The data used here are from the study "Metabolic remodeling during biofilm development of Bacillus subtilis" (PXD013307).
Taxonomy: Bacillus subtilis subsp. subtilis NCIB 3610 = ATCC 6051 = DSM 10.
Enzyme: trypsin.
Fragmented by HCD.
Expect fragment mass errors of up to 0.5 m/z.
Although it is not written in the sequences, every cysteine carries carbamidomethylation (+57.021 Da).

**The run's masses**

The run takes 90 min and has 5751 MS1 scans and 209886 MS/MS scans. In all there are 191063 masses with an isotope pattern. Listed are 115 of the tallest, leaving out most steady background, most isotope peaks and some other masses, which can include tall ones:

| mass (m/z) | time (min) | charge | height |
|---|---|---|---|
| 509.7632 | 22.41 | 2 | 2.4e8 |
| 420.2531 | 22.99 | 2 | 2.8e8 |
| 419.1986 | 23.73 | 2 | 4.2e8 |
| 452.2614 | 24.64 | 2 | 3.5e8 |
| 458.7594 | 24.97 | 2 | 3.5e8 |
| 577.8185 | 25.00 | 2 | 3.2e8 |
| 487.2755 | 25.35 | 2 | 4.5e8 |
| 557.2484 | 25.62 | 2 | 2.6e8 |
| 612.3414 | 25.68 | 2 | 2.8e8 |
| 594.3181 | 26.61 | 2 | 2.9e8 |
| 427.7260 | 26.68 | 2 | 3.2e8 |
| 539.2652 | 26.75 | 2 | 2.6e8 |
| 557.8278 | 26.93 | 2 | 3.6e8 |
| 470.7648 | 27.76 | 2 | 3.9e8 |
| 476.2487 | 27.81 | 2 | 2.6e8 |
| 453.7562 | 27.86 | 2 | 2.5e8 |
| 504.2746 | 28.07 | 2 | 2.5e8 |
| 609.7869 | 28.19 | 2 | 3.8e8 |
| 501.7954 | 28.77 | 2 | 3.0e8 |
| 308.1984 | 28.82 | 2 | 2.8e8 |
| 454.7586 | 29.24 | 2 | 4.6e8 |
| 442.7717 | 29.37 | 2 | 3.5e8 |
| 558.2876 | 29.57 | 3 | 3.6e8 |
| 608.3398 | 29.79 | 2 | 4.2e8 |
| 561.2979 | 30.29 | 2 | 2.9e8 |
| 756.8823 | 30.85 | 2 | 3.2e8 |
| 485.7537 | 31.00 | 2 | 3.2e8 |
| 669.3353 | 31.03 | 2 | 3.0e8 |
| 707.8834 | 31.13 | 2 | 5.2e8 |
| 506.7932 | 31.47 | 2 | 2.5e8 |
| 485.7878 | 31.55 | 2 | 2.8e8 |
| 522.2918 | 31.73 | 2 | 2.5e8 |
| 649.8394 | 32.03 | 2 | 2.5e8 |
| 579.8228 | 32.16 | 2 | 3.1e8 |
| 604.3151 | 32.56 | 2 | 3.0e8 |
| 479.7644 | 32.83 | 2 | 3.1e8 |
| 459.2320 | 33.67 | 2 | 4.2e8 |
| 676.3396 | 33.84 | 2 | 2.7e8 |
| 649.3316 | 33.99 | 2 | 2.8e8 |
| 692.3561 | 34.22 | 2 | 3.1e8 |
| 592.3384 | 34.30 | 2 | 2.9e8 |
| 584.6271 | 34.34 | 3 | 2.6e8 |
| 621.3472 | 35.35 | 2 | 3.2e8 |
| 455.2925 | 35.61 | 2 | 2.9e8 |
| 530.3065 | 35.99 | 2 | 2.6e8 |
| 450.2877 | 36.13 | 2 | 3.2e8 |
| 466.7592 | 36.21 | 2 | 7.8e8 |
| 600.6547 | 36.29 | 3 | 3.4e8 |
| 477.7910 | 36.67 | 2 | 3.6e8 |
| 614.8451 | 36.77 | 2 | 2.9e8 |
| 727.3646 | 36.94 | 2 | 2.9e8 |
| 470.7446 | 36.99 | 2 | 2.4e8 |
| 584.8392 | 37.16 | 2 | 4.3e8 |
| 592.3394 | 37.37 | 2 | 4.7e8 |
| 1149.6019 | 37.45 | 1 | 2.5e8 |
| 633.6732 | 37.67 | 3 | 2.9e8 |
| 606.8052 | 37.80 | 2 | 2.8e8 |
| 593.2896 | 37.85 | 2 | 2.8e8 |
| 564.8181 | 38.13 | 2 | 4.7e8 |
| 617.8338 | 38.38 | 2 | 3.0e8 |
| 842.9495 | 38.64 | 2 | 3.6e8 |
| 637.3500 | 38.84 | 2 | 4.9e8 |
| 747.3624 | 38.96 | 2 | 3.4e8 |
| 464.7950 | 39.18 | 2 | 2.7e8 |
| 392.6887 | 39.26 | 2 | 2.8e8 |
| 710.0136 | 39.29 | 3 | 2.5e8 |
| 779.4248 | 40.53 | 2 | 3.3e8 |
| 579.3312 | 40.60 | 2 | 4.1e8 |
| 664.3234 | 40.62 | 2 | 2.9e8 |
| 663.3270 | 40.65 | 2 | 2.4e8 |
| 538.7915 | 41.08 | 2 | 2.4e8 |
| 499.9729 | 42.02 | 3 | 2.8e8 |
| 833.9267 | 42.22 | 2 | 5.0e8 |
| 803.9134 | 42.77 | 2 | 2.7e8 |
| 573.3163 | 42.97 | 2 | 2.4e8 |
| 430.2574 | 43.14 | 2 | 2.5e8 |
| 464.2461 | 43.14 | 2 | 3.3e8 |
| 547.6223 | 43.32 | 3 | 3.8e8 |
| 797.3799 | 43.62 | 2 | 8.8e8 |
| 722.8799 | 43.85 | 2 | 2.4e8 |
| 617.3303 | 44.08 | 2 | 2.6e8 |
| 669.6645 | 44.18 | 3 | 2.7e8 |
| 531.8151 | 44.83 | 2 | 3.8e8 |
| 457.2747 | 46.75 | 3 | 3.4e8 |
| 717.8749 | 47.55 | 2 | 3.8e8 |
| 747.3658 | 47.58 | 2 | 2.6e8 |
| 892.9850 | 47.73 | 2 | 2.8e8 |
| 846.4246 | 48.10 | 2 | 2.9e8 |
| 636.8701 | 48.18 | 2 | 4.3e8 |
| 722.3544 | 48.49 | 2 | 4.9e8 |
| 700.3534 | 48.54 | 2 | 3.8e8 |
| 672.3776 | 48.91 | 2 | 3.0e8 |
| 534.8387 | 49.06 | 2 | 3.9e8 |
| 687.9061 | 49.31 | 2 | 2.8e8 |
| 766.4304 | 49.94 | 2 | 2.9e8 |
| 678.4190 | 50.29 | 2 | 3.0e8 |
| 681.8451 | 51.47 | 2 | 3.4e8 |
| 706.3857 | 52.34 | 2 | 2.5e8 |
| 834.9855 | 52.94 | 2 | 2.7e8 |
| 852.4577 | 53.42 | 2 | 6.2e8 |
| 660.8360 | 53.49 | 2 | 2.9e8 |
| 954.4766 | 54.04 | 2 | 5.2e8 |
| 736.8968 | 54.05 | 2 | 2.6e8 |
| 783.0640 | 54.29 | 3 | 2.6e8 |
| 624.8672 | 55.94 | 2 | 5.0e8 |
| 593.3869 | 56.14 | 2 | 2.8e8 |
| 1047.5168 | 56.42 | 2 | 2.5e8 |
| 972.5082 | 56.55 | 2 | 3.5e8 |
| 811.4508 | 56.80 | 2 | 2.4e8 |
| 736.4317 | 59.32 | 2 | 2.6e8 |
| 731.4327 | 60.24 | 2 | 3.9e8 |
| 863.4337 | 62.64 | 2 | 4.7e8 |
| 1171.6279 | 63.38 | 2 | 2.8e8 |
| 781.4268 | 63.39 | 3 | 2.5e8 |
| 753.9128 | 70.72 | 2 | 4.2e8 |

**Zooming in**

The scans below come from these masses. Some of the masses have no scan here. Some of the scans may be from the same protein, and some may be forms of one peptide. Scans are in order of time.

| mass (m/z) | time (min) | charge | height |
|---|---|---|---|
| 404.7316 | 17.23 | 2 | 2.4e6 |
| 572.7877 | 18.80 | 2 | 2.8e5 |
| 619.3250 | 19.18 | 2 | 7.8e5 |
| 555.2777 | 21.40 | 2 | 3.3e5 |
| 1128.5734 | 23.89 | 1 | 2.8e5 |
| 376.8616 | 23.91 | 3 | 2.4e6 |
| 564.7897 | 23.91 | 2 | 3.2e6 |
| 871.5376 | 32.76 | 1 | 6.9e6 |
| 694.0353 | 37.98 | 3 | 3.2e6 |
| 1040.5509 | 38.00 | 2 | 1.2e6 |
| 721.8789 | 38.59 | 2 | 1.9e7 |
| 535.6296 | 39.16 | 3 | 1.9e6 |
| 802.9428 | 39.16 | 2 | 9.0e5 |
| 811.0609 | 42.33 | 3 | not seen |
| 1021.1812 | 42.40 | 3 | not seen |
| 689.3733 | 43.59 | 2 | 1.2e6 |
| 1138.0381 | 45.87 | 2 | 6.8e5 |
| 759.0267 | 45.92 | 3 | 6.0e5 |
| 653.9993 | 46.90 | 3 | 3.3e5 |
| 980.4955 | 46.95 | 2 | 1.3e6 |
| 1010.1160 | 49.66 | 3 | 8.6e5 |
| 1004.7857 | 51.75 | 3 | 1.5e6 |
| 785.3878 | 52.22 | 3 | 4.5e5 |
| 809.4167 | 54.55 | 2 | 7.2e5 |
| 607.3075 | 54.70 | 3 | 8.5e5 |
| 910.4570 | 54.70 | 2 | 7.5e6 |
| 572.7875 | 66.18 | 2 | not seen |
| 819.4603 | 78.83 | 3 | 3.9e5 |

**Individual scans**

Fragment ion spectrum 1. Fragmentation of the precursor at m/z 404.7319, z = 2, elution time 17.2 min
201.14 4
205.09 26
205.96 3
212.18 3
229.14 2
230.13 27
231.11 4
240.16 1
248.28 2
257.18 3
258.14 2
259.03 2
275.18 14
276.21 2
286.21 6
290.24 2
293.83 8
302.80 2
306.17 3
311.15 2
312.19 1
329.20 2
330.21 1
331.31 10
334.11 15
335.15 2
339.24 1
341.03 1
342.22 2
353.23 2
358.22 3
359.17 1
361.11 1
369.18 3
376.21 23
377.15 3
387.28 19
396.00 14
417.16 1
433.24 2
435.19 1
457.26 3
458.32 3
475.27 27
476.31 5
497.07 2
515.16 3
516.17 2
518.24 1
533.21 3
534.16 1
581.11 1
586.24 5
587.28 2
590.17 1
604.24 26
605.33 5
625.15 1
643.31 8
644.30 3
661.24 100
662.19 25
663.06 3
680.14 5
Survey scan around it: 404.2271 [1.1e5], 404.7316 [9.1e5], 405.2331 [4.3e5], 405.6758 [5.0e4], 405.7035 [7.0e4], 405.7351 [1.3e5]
Likeliest peptide: FGEVTKK, high, 99%
Peaks accounted for: 661.24 is y6; 475.27 is y4; 604.24 is y5; 205.09 is b2; 662.19 is y6+i; 376.21 is y3; 334.11 is b3; 275.18 is y2; 396.00 is parent-H2O^2; 331.31 is y6^2; 293.83 is y5-H2O^2; 643.31 is y6-H2O; 586.24 is y5-H2O; 605.33 is y5+i; 476.31 is y4+i; 257.18 is y2-H2O; 306.17 is a3; 358.22 is y3-H2O; 457.26 is y4-H2O; 377.15 is y3+i; 433.24 is b4

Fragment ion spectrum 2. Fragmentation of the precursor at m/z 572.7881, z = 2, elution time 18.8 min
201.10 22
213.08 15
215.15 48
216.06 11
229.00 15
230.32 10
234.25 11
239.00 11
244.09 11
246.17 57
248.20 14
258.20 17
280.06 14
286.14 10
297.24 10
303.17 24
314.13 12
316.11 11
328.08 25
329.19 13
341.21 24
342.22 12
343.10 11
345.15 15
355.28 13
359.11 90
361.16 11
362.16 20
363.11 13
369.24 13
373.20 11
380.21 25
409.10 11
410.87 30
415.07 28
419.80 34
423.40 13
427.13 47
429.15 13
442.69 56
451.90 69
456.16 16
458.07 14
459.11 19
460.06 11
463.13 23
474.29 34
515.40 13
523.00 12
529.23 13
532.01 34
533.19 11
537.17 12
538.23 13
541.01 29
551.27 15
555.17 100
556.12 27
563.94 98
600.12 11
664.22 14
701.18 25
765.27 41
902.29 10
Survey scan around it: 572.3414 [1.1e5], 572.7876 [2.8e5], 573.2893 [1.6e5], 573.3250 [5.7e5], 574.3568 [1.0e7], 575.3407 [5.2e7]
Likeliest peptide: ELHTIQM[+15.9949]EK, fairly high, 95%
Peaks accounted for: 563.94 is parent-H2O^2; 451.90 is y7^2; 215.15 is a2; 765.27 is y6; 380.21 is b3; 362.16 is b3-H2O; 551.27 is y4; 664.22 is y5; 902.29 is y7

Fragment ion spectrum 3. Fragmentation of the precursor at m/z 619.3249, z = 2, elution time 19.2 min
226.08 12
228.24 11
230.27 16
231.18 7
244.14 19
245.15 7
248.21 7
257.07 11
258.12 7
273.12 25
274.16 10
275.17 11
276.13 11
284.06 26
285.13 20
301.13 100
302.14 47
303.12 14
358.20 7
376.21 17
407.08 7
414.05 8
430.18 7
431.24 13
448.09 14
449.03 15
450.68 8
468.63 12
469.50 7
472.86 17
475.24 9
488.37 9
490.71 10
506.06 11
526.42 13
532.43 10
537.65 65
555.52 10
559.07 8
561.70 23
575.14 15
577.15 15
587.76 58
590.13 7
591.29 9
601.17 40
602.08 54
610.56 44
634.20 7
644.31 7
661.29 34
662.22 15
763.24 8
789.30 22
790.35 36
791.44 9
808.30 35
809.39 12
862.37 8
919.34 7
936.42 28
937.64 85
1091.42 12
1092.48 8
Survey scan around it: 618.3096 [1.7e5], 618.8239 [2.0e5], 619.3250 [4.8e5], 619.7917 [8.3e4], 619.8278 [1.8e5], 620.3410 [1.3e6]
Compared with scan 1, the neutral mass is about 429.19 Da heavier. The peaks in common include scan 1's y2, y3, y4 and y6. Shifted by that mass: scan 1's b2 to 634.20 (b6 here), b3 to 763.24 (b7 here), b4 to 862.37 (b8 here).
Likeliest peptide: DADKFGEVTKK, high, 99%
Peaks accounted for: 610.56 is parent-H2O^2; 808.30 is y7; 661.29 is y6; 936.42 is y8; 284.06 is b3-H2O; 561.70 is y10^2; 376.21 is y3; 662.22 is y6+i; 577.15 is b5; 526.42 is y9^2; 1091.42 is b10; 468.63 is y8^2; 809.39 is y7+i; 257.07 is y2-H2O; 275.17 is y2; 475.24 is y4; 763.24 is b7; 559.07 is b5-H2O; 1092.48 is b10+i; 862.37 is b8; 358.20 is y3-H2O; 644.31 is y6-NH3; 430.18 is b4; 919.34 is y8-NH3; 634.20 is b6

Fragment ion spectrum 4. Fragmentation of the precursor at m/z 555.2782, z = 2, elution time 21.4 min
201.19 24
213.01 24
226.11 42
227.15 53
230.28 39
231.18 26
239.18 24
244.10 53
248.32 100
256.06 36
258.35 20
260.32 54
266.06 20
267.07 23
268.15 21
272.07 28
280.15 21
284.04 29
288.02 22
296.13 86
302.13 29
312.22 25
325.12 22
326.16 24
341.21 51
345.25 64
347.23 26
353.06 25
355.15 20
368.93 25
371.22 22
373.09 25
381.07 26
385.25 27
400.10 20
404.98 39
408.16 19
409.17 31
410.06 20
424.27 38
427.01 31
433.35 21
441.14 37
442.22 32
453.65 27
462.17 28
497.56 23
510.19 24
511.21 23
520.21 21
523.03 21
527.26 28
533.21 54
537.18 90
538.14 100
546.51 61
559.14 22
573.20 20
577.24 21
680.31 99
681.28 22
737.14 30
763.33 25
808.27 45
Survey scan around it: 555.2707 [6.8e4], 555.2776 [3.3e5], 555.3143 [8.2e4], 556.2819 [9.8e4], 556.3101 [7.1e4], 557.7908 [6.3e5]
Relative to scan 3, the neutral mass is about 128.09 Da lighter. Recurring here: scan 3's b5 and b7. Shifted by that mass: that scan's b4 to 302.13 (b3 here), y3 to 248.32 (y2 here), y4 to 347.23 (y3 here), y6 to 533.21 (y5 here), y7 to 680.31 (y6 here).
Likeliest peptide: DADKFGEVTK, high, 99%
Peaks accounted for: 248.32 is y2; 680.31 is y6; 546.51 is parent-H2O^2; 533.21 is y5; 808.27 is y7; 404.98 is y7^2; 284.04 is b3-H2O; 302.13 is b3; 462.17 is y8^2; 347.23 is y3; 763.33 is b7; 267.07 is y5^2; 681.28 is y6+i; 559.14 is b5-H2O; 577.24 is b5

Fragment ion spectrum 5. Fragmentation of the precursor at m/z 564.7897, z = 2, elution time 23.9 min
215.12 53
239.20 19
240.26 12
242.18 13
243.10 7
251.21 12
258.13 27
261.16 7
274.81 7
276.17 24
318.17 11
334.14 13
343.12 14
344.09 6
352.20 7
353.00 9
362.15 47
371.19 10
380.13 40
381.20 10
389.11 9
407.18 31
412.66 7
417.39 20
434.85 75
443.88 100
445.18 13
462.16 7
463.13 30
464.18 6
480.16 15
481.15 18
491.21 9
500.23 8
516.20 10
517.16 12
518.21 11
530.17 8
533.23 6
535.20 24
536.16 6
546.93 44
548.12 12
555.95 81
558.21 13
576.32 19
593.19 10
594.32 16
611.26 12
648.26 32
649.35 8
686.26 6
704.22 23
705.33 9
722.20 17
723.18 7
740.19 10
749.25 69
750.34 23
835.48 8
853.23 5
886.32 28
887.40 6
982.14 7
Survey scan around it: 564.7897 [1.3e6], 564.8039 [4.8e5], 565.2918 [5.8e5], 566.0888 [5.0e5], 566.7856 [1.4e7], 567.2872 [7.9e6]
Compared with scan 2, the neutral mass is about 16.00 Da lighter. Shared peaks include scan 2's b3. Shifted by that mass, divided by the ion's charge: scan 2's y4 to 535.20, y5 to 648.26, y6 to 749.25, y7 to 886.32, y7^2 to 443.88.
Likeliest peptide: ELHTIQMEK, high, 99%
Peaks accounted for: 443.88 is y7^2; 555.95 is parent-H2O^2; 749.25 is y6; 215.12 is a2; 362.15 is b3-H2O; 380.13 is b3; 648.26 is y5; 407.18 is y3; 463.13 is b4-H2O; 886.32 is y7; 258.13 is y2-H2O; 535.20 is y4; 276.17 is y2; 750.34 is y6+i; 704.22 is b6-H2O; 576.32 is b5-H2O; 481.15 is b4; 722.20 is b6; 594.32 is b5; 517.16 is y4-H2O; 381.20 is b3+i; 389.11 is y3-H2O; 835.48 is b7-H2O; 649.35 is y5+i; 500.23 is y8^2; 352.20 is a3; 723.18 is b6+i; 464.18 is b4-H2O+i; 536.16 is y4+i; 887.40 is y7+i; 853.23 is b7

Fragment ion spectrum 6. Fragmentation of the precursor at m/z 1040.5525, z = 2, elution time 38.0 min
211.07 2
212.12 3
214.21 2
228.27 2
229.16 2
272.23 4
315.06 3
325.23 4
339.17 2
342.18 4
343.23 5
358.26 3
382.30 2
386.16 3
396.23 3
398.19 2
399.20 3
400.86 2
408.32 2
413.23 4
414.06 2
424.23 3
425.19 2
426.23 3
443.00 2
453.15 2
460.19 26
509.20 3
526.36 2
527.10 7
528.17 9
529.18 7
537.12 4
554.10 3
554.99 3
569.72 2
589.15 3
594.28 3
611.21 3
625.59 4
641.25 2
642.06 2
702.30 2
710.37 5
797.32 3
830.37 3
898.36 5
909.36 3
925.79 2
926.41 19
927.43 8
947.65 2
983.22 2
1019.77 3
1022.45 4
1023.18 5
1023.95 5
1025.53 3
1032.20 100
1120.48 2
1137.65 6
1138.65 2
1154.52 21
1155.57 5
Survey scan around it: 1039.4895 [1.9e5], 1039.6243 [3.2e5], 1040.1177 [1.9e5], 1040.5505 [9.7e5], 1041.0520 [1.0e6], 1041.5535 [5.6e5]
Likeliest peptide: RANVLGVSEPNIQIEGNNR, high, 99%
Peaks accounted for: 460.19 is y4; 1154.52 is y10; 926.41 is b9 or y8-NH3; 1137.65 is b11; 710.37 is b7; 1155.57 is y10+i; 325.23 is b3-NH3; 413.23 is a4; 342.18 is b3; 424.23 is b4-NH3; 611.21 is b6; 909.36 is b9-NH3; 386.16 is y3-NH3; 797.32 is b8; 594.28 is b6-NH3; 589.15 is y5; 830.37 is y7; 702.30 is y6; 526.36 is a5; 211.07 is b2-NH3; 1138.65 is b11+i

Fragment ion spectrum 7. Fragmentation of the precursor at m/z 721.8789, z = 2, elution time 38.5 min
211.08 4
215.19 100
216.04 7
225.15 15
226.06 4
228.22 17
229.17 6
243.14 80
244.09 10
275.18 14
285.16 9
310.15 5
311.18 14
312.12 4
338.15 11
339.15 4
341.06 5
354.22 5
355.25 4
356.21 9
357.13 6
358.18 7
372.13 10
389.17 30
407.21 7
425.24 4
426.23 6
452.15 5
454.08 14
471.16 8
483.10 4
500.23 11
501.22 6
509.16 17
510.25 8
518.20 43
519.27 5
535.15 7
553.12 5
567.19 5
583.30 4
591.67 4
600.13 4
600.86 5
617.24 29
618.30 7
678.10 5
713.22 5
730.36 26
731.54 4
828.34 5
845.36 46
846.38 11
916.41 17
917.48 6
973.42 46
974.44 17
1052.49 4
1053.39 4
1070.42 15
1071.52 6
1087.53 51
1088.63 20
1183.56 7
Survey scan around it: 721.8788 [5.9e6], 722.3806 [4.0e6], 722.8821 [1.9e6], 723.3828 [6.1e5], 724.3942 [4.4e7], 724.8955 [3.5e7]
Likeliest peptide: ELLNGADLVENGAK, high, 99%
Peaks accounted for: 215.19 is a2; 243.14 is b2; 1087.53 is y11; 845.36 is y8; 973.42 is y10; 518.20 is y5; 389.17 is y4; 617.24 is y6; 730.36 is y7; 1088.63 is y11+i; 916.41 is y9; 509.16 is b5-H2O; 974.44 is y10+i; 225.15 is b2-H2O; 1070.42 is y11-NH3; 275.18 is y3; 338.15 is b3-H2O; 846.38 is y8+i; 500.23 is y5-H2O; 372.13 is y4-NH3; 356.21 is b3; 618.30 is y6+i; 1183.56 is y12-NH3; 1071.52 is y11-NH3+i; 917.48 is y9+i; 519.27 is y5+i; 452.15 is b4-H2O; 828.34 is y8-NH3; 600.86 is y12^2; 731.54 is y7+i

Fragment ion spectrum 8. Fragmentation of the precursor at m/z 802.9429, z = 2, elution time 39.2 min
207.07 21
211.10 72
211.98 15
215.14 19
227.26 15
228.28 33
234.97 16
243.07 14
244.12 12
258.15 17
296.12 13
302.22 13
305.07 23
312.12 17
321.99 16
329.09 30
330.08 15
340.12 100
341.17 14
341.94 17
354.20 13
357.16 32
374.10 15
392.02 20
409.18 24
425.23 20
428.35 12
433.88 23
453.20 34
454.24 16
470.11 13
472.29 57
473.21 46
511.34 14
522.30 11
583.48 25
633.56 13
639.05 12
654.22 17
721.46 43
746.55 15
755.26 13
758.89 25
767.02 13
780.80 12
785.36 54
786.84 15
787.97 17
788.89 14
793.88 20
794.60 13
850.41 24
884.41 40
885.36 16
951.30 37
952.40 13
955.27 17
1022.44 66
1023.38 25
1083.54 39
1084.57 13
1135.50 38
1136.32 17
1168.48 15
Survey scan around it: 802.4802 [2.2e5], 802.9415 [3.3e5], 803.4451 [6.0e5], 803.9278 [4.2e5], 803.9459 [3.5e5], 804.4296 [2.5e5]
Likeliest peptide: AREILATEAQLSFR, high, 99%
Peaks accounted for: 340.12 is b3-NH3; 211.10 is b2-NH3; 1022.44 is y9; 721.46 is y6; 884.41 is b8; 1083.54 is b10; 1135.50 is y10; 951.30 is y8; 453.20 is b4-NH3; 228.28 is b2; 357.16 is b3; 329.09 is a3; 1023.38 is y9+i; 583.48 is b5; 850.41 is y7; 409.18 is y3; 305.07 is y2-NH3; 793.88 is parent-H2O^2; 654.22 is b6; 1136.32 is y10+i; 321.99 is y2; 885.36 is b8+i; 755.26 is b7; 470.11 is b4; 952.40 is y8+i; 1084.57 is b10+i; 522.30 is y4

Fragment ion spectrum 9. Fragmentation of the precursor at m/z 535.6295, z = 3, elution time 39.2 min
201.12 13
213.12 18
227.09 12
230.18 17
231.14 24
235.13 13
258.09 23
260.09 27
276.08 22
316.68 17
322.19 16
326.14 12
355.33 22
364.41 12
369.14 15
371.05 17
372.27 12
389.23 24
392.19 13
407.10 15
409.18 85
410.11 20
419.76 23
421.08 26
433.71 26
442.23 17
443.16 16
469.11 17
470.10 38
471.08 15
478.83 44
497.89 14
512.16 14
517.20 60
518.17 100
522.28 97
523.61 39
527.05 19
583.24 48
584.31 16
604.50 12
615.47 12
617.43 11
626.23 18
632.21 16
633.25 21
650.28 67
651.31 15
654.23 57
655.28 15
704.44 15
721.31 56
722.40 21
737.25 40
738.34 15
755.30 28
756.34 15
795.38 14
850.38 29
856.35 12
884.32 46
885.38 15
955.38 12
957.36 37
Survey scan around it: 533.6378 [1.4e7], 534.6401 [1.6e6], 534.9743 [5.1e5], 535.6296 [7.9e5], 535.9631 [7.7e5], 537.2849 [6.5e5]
The same neutral mass as scan 8, at another charge and at about the same time. The peaks in common include scan 8's b6, b7, b8, y2, y3, y4, y6 and y7.
Likeliest peptide: AREILATEAQLSFR, high, 99%
Peaks accounted for: 522.28 is y4; 409.18 is y3; 650.28 is y5; 654.23 is b6; 721.31 is y6; 583.24 is b5; 884.32 is b8; 470.10 is b4; 850.38 is y7; 755.30 is b7; 633.25 is y5-NH3 or b12-H2O^2; 722.40 is y6+i; 410.11 is y3+i; 442.23 is a4; 322.19 is y2; 584.31 is b5+i; 632.21 is y5-H2O; 885.38 is b8+i; 369.14 is b7-H2O^2; 651.31 is y5+i; 655.28 is b6+i; 756.34 is b7+i; 471.08 is b4+i; 512.16 is y9^2 or y13^3; 955.38 is b9

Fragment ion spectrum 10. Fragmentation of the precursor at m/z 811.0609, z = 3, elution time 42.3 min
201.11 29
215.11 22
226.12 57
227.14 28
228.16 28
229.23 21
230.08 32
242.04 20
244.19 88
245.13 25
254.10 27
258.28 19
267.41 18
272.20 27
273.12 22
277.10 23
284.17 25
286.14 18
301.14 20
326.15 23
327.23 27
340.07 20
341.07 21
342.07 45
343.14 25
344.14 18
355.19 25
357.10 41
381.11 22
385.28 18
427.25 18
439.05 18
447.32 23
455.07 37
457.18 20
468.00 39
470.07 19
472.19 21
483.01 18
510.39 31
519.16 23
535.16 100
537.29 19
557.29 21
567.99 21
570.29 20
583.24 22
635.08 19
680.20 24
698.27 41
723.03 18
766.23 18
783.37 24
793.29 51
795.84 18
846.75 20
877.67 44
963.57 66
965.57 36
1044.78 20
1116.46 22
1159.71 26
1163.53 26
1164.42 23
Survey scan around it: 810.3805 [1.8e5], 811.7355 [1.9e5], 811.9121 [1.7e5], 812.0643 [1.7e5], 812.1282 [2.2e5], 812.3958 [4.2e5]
Likeliest peptide: ISAAYGDYQTNIDGVFAAGDARR, fairly high, 90%
Peaks accounted for: 244.19 is a3; 963.57 is y18^2; 877.67 is y16^2; 510.39 is y10^2; 201.11 is b2; 272.20 is b3; 254.10 is b3-H2O; 1159.71 is y22^2; 1116.46 is y21^2 or y11-H2O; 567.99 is y11^2; 557.29 is y5-NH3; 385.28 is y3-NH3; 795.84 is y15^2

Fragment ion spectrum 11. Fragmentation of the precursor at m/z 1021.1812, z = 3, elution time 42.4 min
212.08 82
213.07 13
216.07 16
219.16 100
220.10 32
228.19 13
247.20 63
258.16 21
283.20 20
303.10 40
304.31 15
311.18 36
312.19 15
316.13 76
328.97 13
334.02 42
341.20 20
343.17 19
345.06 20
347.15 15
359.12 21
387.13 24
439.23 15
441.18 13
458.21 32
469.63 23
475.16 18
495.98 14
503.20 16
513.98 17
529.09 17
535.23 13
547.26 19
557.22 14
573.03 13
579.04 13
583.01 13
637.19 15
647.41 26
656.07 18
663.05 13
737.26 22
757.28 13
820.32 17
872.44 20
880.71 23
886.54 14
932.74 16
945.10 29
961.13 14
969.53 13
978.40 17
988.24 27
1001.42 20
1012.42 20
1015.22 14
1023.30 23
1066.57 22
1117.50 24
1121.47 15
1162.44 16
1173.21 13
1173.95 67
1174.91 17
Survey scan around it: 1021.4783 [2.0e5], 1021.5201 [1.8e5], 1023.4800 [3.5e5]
Likeliest peptide: FVSAPNVSQELNTTDVKIEGHFTAQEAK isolated at M+1, low, 60%; else FVSAPNVSQELN[+0.9840]TTDVKIEGHFTAQEAK, very low, 10%; else FVSAPN[+0.9840]VSQELNTTDVKIEGHFTAQEAK, very low, 10%; else FVSAPNVSQ[+0.9840]ELNTTDVKIEGHFTAQEAK, very low, 5%
Peaks accounted for, assuming the first: 219.16 is a2; 316.13 is b3-H2O; 1173.95 is y21^2; 247.20 is b2; 334.02 is b3; 458.21 is y4-NH3; 945.10 is y17^2; 647.41 is y6; 1117.50 is y10; 387.13 is b4-H2O; 1001.42 is y18^2; 475.16 is y4; 347.15 is y3

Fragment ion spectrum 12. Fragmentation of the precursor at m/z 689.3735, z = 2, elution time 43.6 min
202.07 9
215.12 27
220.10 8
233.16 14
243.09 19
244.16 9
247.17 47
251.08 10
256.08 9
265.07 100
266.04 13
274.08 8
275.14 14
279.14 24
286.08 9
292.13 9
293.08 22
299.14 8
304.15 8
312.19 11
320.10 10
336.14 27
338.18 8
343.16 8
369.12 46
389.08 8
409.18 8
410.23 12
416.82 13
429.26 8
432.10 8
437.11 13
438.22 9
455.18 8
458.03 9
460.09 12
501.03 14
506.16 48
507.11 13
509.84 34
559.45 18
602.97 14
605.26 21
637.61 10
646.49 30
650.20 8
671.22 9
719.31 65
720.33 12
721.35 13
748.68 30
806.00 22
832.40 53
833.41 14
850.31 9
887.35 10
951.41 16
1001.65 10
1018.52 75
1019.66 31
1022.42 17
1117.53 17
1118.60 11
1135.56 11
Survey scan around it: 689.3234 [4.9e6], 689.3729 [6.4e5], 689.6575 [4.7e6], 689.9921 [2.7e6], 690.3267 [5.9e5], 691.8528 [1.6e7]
Against scan 9, this peptide measures about 227.13 Da lighter. The peaks in common include that scan's y5, y6 and y7. Moved by the same mass: scan 9's b4 to 243.09 (b2 here).
Likeliest peptide: EILATEAQLSFR, high, 99%
Peaks accounted for: 215.12 is a2; 243.09 is b2; 1117.53 is y10-H2O; 1022.42 is y9; 951.41 is y8; 721.35 is y6; 1118.60 is y10-H2O+i; 1135.56 is y10; 850.31 is y7; 304.15 is y2-H2O; 650.20 is y5; 338.18 is b3-H2O

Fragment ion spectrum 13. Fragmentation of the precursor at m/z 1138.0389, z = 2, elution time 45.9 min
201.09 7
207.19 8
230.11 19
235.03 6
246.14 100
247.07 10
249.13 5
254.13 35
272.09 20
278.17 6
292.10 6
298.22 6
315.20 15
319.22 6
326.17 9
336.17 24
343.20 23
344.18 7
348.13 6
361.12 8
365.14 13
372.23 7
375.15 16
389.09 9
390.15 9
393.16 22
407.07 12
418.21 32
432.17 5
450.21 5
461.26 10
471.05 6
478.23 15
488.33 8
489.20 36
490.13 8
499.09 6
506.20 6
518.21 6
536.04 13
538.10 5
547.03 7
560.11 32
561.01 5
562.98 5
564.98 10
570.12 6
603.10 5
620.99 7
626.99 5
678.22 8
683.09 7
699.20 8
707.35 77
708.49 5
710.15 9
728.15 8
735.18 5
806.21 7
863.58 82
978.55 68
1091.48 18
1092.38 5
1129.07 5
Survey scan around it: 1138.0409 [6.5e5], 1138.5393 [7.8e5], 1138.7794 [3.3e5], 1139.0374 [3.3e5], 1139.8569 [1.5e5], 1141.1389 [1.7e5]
Likeliest peptide: ISAAYGDYQTNIDGVFAAGDAR, high, 99%
Peaks accounted for: 246.14 is y2; 863.58 is y9; 707.35 is y7; 978.55 is y10; 489.20 is y5; 254.13 is b3-H2O; 560.11 is y6; 418.21 is y4; 343.20 is b4; 272.09 is b3; 1091.48 is y11; 478.23 is a5; 315.20 is a4; 326.17 is b4-NH3; 361.12 is y3; 490.13 is y5+i; 678.22 is b7; 488.33 is b5-H2O; 201.09 is b2; 506.20 is b5; 708.49 is y7+i; 1129.07 is parent-H2O^2; 1092.38 is y11+i; 561.01 is y6+i

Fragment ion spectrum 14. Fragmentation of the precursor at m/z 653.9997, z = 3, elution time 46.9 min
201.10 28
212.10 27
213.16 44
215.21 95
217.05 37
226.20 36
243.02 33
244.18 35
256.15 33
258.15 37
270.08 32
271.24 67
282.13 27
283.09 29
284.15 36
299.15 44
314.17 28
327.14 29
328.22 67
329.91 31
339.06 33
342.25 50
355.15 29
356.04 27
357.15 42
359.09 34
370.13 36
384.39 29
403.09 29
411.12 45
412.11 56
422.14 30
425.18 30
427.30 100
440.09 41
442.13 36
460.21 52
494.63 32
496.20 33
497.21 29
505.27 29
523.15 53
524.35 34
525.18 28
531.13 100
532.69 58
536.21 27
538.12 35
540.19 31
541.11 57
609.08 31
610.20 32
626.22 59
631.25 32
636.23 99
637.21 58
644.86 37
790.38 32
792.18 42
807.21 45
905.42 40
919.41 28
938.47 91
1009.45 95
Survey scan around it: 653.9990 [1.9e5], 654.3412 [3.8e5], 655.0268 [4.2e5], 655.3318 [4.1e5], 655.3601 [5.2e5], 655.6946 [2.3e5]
Likeliest peptide: DVIVIGGGDTGADCVATALR, fairly high, 90%
Peaks accounted for: 531.13 is y5; 427.30 is b4; 215.21 is b2; 328.22 is b3; 460.21 is y4; 905.42 is y8; 359.09 is y3; 790.38 is y7; 540.19 is b5

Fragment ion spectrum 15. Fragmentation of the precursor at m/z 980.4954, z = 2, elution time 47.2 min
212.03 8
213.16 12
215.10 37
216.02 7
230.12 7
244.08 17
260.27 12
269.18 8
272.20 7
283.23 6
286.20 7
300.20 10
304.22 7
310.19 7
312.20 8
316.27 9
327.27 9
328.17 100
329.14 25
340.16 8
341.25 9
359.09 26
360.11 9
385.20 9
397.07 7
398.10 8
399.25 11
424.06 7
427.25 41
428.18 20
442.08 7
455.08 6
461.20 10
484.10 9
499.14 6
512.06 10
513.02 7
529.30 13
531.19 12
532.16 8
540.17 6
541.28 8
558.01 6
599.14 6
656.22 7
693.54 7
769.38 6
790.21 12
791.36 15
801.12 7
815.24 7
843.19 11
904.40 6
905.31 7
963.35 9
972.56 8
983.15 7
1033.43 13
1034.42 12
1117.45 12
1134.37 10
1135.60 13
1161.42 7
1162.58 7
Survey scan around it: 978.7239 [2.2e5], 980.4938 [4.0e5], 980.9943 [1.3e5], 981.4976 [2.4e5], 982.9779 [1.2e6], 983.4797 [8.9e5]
Same neutral mass as scan 14, at another charge and at about the same time. Shared peaks include that scan's b2, b3, b4, b5, y3, y5, y7 and y8.
Likeliest peptide: DVIVIGGGDTGADCVATALR, high, 99%
Peaks accounted for: 328.17 is b3; 427.25 is b4; 215.10 is b2; 359.09 is y3; 1033.43 is y10; 1117.45 is y11-NH3; 531.19 is y5; 790.21 is y7; 399.25 is a4; 1134.37 is y11; 300.20 is a3; 341.25 is y3-H2O; 360.11 is y3+i; 310.19 is b3-H2O; 442.08 is y4-H2O; 905.31 is y8; 540.17 is b5

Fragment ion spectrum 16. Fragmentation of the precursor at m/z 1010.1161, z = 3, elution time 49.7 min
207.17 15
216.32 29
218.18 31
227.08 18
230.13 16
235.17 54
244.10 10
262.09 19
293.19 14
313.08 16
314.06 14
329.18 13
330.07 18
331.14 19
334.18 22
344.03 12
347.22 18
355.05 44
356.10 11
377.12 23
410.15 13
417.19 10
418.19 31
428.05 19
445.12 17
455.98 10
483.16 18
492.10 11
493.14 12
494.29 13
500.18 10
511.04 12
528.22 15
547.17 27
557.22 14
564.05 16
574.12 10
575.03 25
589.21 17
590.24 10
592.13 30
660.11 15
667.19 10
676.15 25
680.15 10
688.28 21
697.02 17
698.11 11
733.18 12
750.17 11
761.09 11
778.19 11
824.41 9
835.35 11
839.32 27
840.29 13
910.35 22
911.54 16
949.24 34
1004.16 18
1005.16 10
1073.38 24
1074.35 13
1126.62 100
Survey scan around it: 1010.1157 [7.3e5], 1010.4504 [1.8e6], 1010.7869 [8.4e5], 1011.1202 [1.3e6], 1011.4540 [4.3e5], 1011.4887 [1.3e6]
Likeliest peptide: TNDNM[+15.9949]WPEQPHVFTLEYAYEEAEAK, high, 99%
Peaks accounted for: 949.24 is y16^2; 218.18 is y2; 418.19 is y4; 592.13 is b5; 839.32 is y7; 547.17 is y5; 676.15 is y6; 1073.38 is y9; 910.35 is y8; 331.14 is b3; 428.05 is b4-NH3; 347.22 is y3; 445.12 is b4; 313.08 is b3-H2O; 911.54 is y8+i; 1074.35 is y9+i; 840.29 is y7+i; 733.18 is b12^2; 778.19 is b6; 574.12 is b5-H2O

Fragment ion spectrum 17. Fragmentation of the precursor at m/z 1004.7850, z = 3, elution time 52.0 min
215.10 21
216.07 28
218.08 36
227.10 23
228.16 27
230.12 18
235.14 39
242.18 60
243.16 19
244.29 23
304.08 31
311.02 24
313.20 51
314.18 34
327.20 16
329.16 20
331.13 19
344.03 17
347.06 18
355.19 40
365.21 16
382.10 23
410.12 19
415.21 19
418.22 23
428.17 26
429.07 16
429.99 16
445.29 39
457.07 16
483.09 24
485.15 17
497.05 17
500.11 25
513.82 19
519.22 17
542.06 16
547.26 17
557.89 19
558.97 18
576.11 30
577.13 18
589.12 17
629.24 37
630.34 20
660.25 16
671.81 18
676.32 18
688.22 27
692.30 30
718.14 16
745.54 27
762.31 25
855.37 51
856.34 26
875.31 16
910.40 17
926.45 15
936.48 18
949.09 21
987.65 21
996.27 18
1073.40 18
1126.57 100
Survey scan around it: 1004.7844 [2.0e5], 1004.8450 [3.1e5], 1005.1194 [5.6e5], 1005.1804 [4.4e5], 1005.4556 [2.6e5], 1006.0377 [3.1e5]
Compared with scan 16, this peptide measures about 15.99 Da lighter. Shared peaks include scan 16's y2, y3, y4, y5, y6, y8, y9 and y16^2. Shifted by that mass: that scan's b5 to 576.11, b6 to 762.31.
Likeliest peptide: TNDNMWPEQPHVFTLEYAYEEAEAK, high, 99%
Peaks accounted for: 445.29 is b4; 218.08 is y2; 576.11 is b5; 216.07 is b2; 762.31 is b6; 418.22 is y4; 949.09 is y16^2; 329.16 is y3-H2O; 331.13 is b3; 347.06 is y3; 1073.40 is y9; 676.32 is y6; 547.26 is y5; 910.40 is y8

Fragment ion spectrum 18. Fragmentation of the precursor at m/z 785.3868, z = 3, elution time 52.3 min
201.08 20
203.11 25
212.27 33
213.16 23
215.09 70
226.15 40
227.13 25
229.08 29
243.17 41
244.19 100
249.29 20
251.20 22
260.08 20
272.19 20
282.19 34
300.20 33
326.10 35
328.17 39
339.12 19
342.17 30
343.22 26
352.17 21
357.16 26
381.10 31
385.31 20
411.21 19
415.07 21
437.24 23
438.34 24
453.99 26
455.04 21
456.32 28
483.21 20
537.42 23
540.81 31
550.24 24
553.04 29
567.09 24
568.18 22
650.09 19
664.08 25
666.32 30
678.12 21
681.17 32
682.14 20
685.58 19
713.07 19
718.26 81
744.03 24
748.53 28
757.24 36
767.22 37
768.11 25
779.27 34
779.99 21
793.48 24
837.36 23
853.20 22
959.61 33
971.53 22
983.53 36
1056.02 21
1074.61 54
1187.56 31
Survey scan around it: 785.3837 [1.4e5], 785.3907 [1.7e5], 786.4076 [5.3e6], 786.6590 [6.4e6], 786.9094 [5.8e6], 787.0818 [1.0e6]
Likeliest peptide: MAPNNQLVIWLDYDKGDSFK, high, 99%
Peaks accounted for: 718.26 is y18^3; 1074.61 is y9; 282.19 is b3-H2O; 300.20 is b3; 959.61 is y8; 681.17 is y6; 381.10 is y3; 1187.56 is y10; 553.04 is y5; 203.11 is b2; 744.03 is y12^2; 567.09 is y14^3; 793.48 is y13^2; 837.36 is b14^2; 779.99 is b13^2; 272.19 is a3

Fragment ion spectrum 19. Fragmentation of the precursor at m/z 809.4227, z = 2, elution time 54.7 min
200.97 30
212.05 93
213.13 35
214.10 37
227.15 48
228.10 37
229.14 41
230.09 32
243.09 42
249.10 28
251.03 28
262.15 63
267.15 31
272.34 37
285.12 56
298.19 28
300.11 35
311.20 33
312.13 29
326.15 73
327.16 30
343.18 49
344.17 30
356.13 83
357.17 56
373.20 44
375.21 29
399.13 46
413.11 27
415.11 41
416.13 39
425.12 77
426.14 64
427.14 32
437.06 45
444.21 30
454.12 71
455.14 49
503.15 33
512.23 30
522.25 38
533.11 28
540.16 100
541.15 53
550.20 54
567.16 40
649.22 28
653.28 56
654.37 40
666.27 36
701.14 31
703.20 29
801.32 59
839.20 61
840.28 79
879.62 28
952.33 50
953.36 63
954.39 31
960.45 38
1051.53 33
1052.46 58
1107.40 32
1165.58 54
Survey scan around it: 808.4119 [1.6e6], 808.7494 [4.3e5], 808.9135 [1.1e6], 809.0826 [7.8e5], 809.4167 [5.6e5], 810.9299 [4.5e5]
Likeliest peptide: PNNQLVIWLDYDK, high, 99%
Peaks accounted for: 540.16 is y4; 212.05 is b2; 425.12 is y3; 326.15 is b3; 454.12 is b4; 262.15 is y2; 839.20 is y6; 653.28 is y5; 550.20 is b5-NH3; 952.33 is y7; 567.16 is b5; 666.27 is b6; 1051.53 is y8; 649.22 is b6-NH3; 298.19 is a3

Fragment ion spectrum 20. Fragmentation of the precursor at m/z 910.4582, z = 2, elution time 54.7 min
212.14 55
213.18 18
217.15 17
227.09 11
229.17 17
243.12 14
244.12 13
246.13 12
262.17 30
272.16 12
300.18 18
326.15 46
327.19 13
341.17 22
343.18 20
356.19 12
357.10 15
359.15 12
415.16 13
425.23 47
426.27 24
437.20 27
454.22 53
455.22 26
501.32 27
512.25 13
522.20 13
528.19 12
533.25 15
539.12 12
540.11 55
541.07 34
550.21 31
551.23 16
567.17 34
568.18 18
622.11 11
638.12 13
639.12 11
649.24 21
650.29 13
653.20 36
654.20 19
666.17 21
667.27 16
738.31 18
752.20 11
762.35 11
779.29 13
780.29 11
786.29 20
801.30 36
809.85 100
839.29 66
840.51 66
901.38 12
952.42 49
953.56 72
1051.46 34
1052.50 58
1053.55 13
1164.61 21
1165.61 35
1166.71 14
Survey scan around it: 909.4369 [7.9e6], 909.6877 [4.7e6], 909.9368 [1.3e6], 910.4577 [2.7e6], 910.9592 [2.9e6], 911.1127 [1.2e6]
Relative to scan 19, this peptide measures about 202.07 Da heavier. Shared peaks include scan 19's y2, y3, y4, y5, y6, y7 and y8. Shifted by that mass: scan 19's b3 to 528.19 (b5 here).
Likeliest peptide: MAPNNQLVIWLDYDK, high, 99%
Peaks accounted for: 809.85 is y13^2; 839.29 is y6; 540.11 is y4; 952.42 is y7; 425.23 is y3; 653.20 is y5; 1051.46 is y8; 262.17 is y2; 1164.61 is y9; 654.20 is y5+i; 300.18 is b3; 638.12 is b6-H2O; 901.38 is parent-H2O^2; 272.16 is a3; 528.19 is b5

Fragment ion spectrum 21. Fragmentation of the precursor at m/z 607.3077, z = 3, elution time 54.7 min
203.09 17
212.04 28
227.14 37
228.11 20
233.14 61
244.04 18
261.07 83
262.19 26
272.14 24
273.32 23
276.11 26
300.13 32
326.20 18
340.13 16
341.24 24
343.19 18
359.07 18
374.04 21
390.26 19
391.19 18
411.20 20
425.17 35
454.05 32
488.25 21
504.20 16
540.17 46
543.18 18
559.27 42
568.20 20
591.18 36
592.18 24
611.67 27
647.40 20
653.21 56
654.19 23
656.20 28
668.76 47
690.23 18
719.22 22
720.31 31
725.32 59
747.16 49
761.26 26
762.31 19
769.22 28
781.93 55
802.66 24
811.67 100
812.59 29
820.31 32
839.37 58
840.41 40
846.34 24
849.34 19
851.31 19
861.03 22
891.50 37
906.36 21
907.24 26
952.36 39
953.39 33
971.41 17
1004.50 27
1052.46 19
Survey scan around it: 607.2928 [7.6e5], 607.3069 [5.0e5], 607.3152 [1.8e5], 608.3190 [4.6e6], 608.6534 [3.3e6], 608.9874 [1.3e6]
The same neutral mass as scan 20, in a different charge state and at about the same time. Shared peaks include scan 20's b3, y3, y4, y5, y6 and y7.
Likeliest peptide: MAPNNQLVIWLDYDK, high, 99%
Peaks accounted for: 839.37 is y6; 653.21 is y5; 540.17 is y4; 840.41 is y6+i; 952.36 is y7; 425.17 is y3; 300.13 is b3; 769.22 is b7; 656.20 is b6; 272.14 is a3; 654.19 is y5+i; 244.04 is y2-H2O; 203.09 is b2

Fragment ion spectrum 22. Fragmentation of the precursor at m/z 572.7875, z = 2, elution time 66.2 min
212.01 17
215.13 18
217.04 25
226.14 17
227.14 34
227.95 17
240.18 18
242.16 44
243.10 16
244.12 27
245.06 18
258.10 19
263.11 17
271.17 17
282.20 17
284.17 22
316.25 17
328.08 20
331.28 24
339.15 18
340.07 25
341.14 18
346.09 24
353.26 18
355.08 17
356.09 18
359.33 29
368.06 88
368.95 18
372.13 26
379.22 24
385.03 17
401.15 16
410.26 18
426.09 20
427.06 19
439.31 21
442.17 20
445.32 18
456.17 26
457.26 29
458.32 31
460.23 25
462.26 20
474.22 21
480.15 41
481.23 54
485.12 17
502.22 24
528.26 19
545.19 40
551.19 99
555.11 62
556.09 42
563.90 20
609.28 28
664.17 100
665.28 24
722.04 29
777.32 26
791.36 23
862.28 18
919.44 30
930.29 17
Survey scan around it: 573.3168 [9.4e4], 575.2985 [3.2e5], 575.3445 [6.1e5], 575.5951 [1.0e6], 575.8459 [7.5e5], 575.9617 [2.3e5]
Compared with scan 5, the neutral mass is about 16.00 Da heavier. Shared peaks include that scan's b4. Moved by the same mass: scan 5's y4 to 551.19, y5 to 664.17.
Likeliest peptide: ELHTIQM[+15.9949]EK, medium, 80%
Peaks accounted for: 664.17 is y5; 551.19 is y4; 481.23 is b4; 665.28 is y5+i; 563.90 is parent-H2O^2; 258.10 is y2-H2O; 215.13 is a2

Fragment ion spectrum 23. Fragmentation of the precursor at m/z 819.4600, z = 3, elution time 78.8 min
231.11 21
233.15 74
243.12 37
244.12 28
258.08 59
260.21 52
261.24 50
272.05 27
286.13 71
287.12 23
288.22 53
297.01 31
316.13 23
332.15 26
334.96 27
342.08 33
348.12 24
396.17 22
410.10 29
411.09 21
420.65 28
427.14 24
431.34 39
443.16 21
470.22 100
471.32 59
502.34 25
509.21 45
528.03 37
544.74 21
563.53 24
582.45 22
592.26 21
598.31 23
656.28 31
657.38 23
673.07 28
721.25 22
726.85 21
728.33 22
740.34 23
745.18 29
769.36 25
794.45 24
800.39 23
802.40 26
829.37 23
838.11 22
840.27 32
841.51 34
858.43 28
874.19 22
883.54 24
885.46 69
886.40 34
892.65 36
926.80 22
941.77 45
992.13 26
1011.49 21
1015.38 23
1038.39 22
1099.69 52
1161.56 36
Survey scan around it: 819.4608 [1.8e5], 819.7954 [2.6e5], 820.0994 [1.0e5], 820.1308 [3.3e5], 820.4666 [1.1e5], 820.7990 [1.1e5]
Likeliest peptide: VWPAQLVFIAIGFEGTEQPLLK, fairly high, 90%
Peaks accounted for: 470.22 is y4; 286.13 is b2; 885.46 is y8; 258.08 is a2; 260.21 is y2; 1161.56 is y10; 886.40 is y8+i; 794.45 is b7; 598.31 is y5

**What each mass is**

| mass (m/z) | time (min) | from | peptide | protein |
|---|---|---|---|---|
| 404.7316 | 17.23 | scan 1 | FGEVTKK | secDF |
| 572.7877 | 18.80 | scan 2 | ELHTIQM[+15.9949]EK | gltB |
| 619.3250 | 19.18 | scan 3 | DADKFGEVTKK | secDF |
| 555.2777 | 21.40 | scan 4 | DADKFGEVTK | secDF |
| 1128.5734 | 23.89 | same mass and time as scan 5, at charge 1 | ELHTIQMEK | gltB |
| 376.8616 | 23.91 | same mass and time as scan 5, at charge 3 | ELHTIQMEK | gltB |
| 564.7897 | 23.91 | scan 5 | ELHTIQMEK | gltB |
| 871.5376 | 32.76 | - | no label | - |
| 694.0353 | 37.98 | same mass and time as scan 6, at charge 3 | RANVLGVSEPNIQIEGNNR | secDF |
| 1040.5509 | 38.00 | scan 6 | RANVLGVSEPNIQIEGNNR | secDF |
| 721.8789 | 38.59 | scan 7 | ELLNGADLVENGAK | secDF |
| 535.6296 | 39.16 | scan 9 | AREILATEAQLSFR | secDF |
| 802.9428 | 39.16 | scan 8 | AREILATEAQLSFR | secDF |
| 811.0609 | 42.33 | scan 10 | ISAAYGDYQTNIDGVFAAGDARR | gltB |
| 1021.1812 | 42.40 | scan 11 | FVSAPNVSQELNTTDVKIEGHFTAQEAK isolated at M+1 (uncertain) | secDF |
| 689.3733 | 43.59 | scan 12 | EILATEAQLSFR | secDF |
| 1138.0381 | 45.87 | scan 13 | ISAAYGDYQTNIDGVFAAGDAR | gltB |
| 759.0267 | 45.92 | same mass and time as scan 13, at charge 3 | ISAAYGDYQTNIDGVFAAGDAR | gltB |
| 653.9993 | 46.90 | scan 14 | DVIVIGGGDTGADCVATALR | gltB |
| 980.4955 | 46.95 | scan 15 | DVIVIGGGDTGADCVATALR | gltB |
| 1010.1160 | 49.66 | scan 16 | TNDNM[+15.9949]WPEQPHVFTLEYAYEEAEAK | gltB |
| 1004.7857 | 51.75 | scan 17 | TNDNMWPEQPHVFTLEYAYEEAEAK | gltB |
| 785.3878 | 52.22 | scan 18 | MAPNNQLVIWLDYDKGDSFK | secDF |
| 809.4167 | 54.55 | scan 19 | PNNQLVIWLDYDK | secDF |
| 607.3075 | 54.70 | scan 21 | MAPNNQLVIWLDYDK | secDF |
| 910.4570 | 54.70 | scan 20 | MAPNNQLVIWLDYDK | secDF |
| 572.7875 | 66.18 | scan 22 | ELHTIQM[+15.9949]EK (uncertain) | gltB, if the peptide is right |
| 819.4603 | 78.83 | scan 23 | VWPAQLVFIAIGFEGTEQPLLK | gltB |

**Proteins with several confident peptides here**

- Scans 1, 3, 4, 6, 7, 8, 9, 11, 12, 18, 19, 20 and 21: 11 peptides of Protein translocase subunit SecDF (secDF, O32047). These scans cover residues 71-89, 103-116, 122-135, 153-163, 167-186 and 196-223 of its 737 residues.
- Scans 2, 5, 10, 13, 14, 15, 16, 17 and 23: 6 peptides of Glutamate synthase [NADPH] small chain (gltB, O34399). These scans cover residues 294-313, 333-357, 382-390, 409-430 and 441-463 of its 493 residues. Scan 22 may belong here too.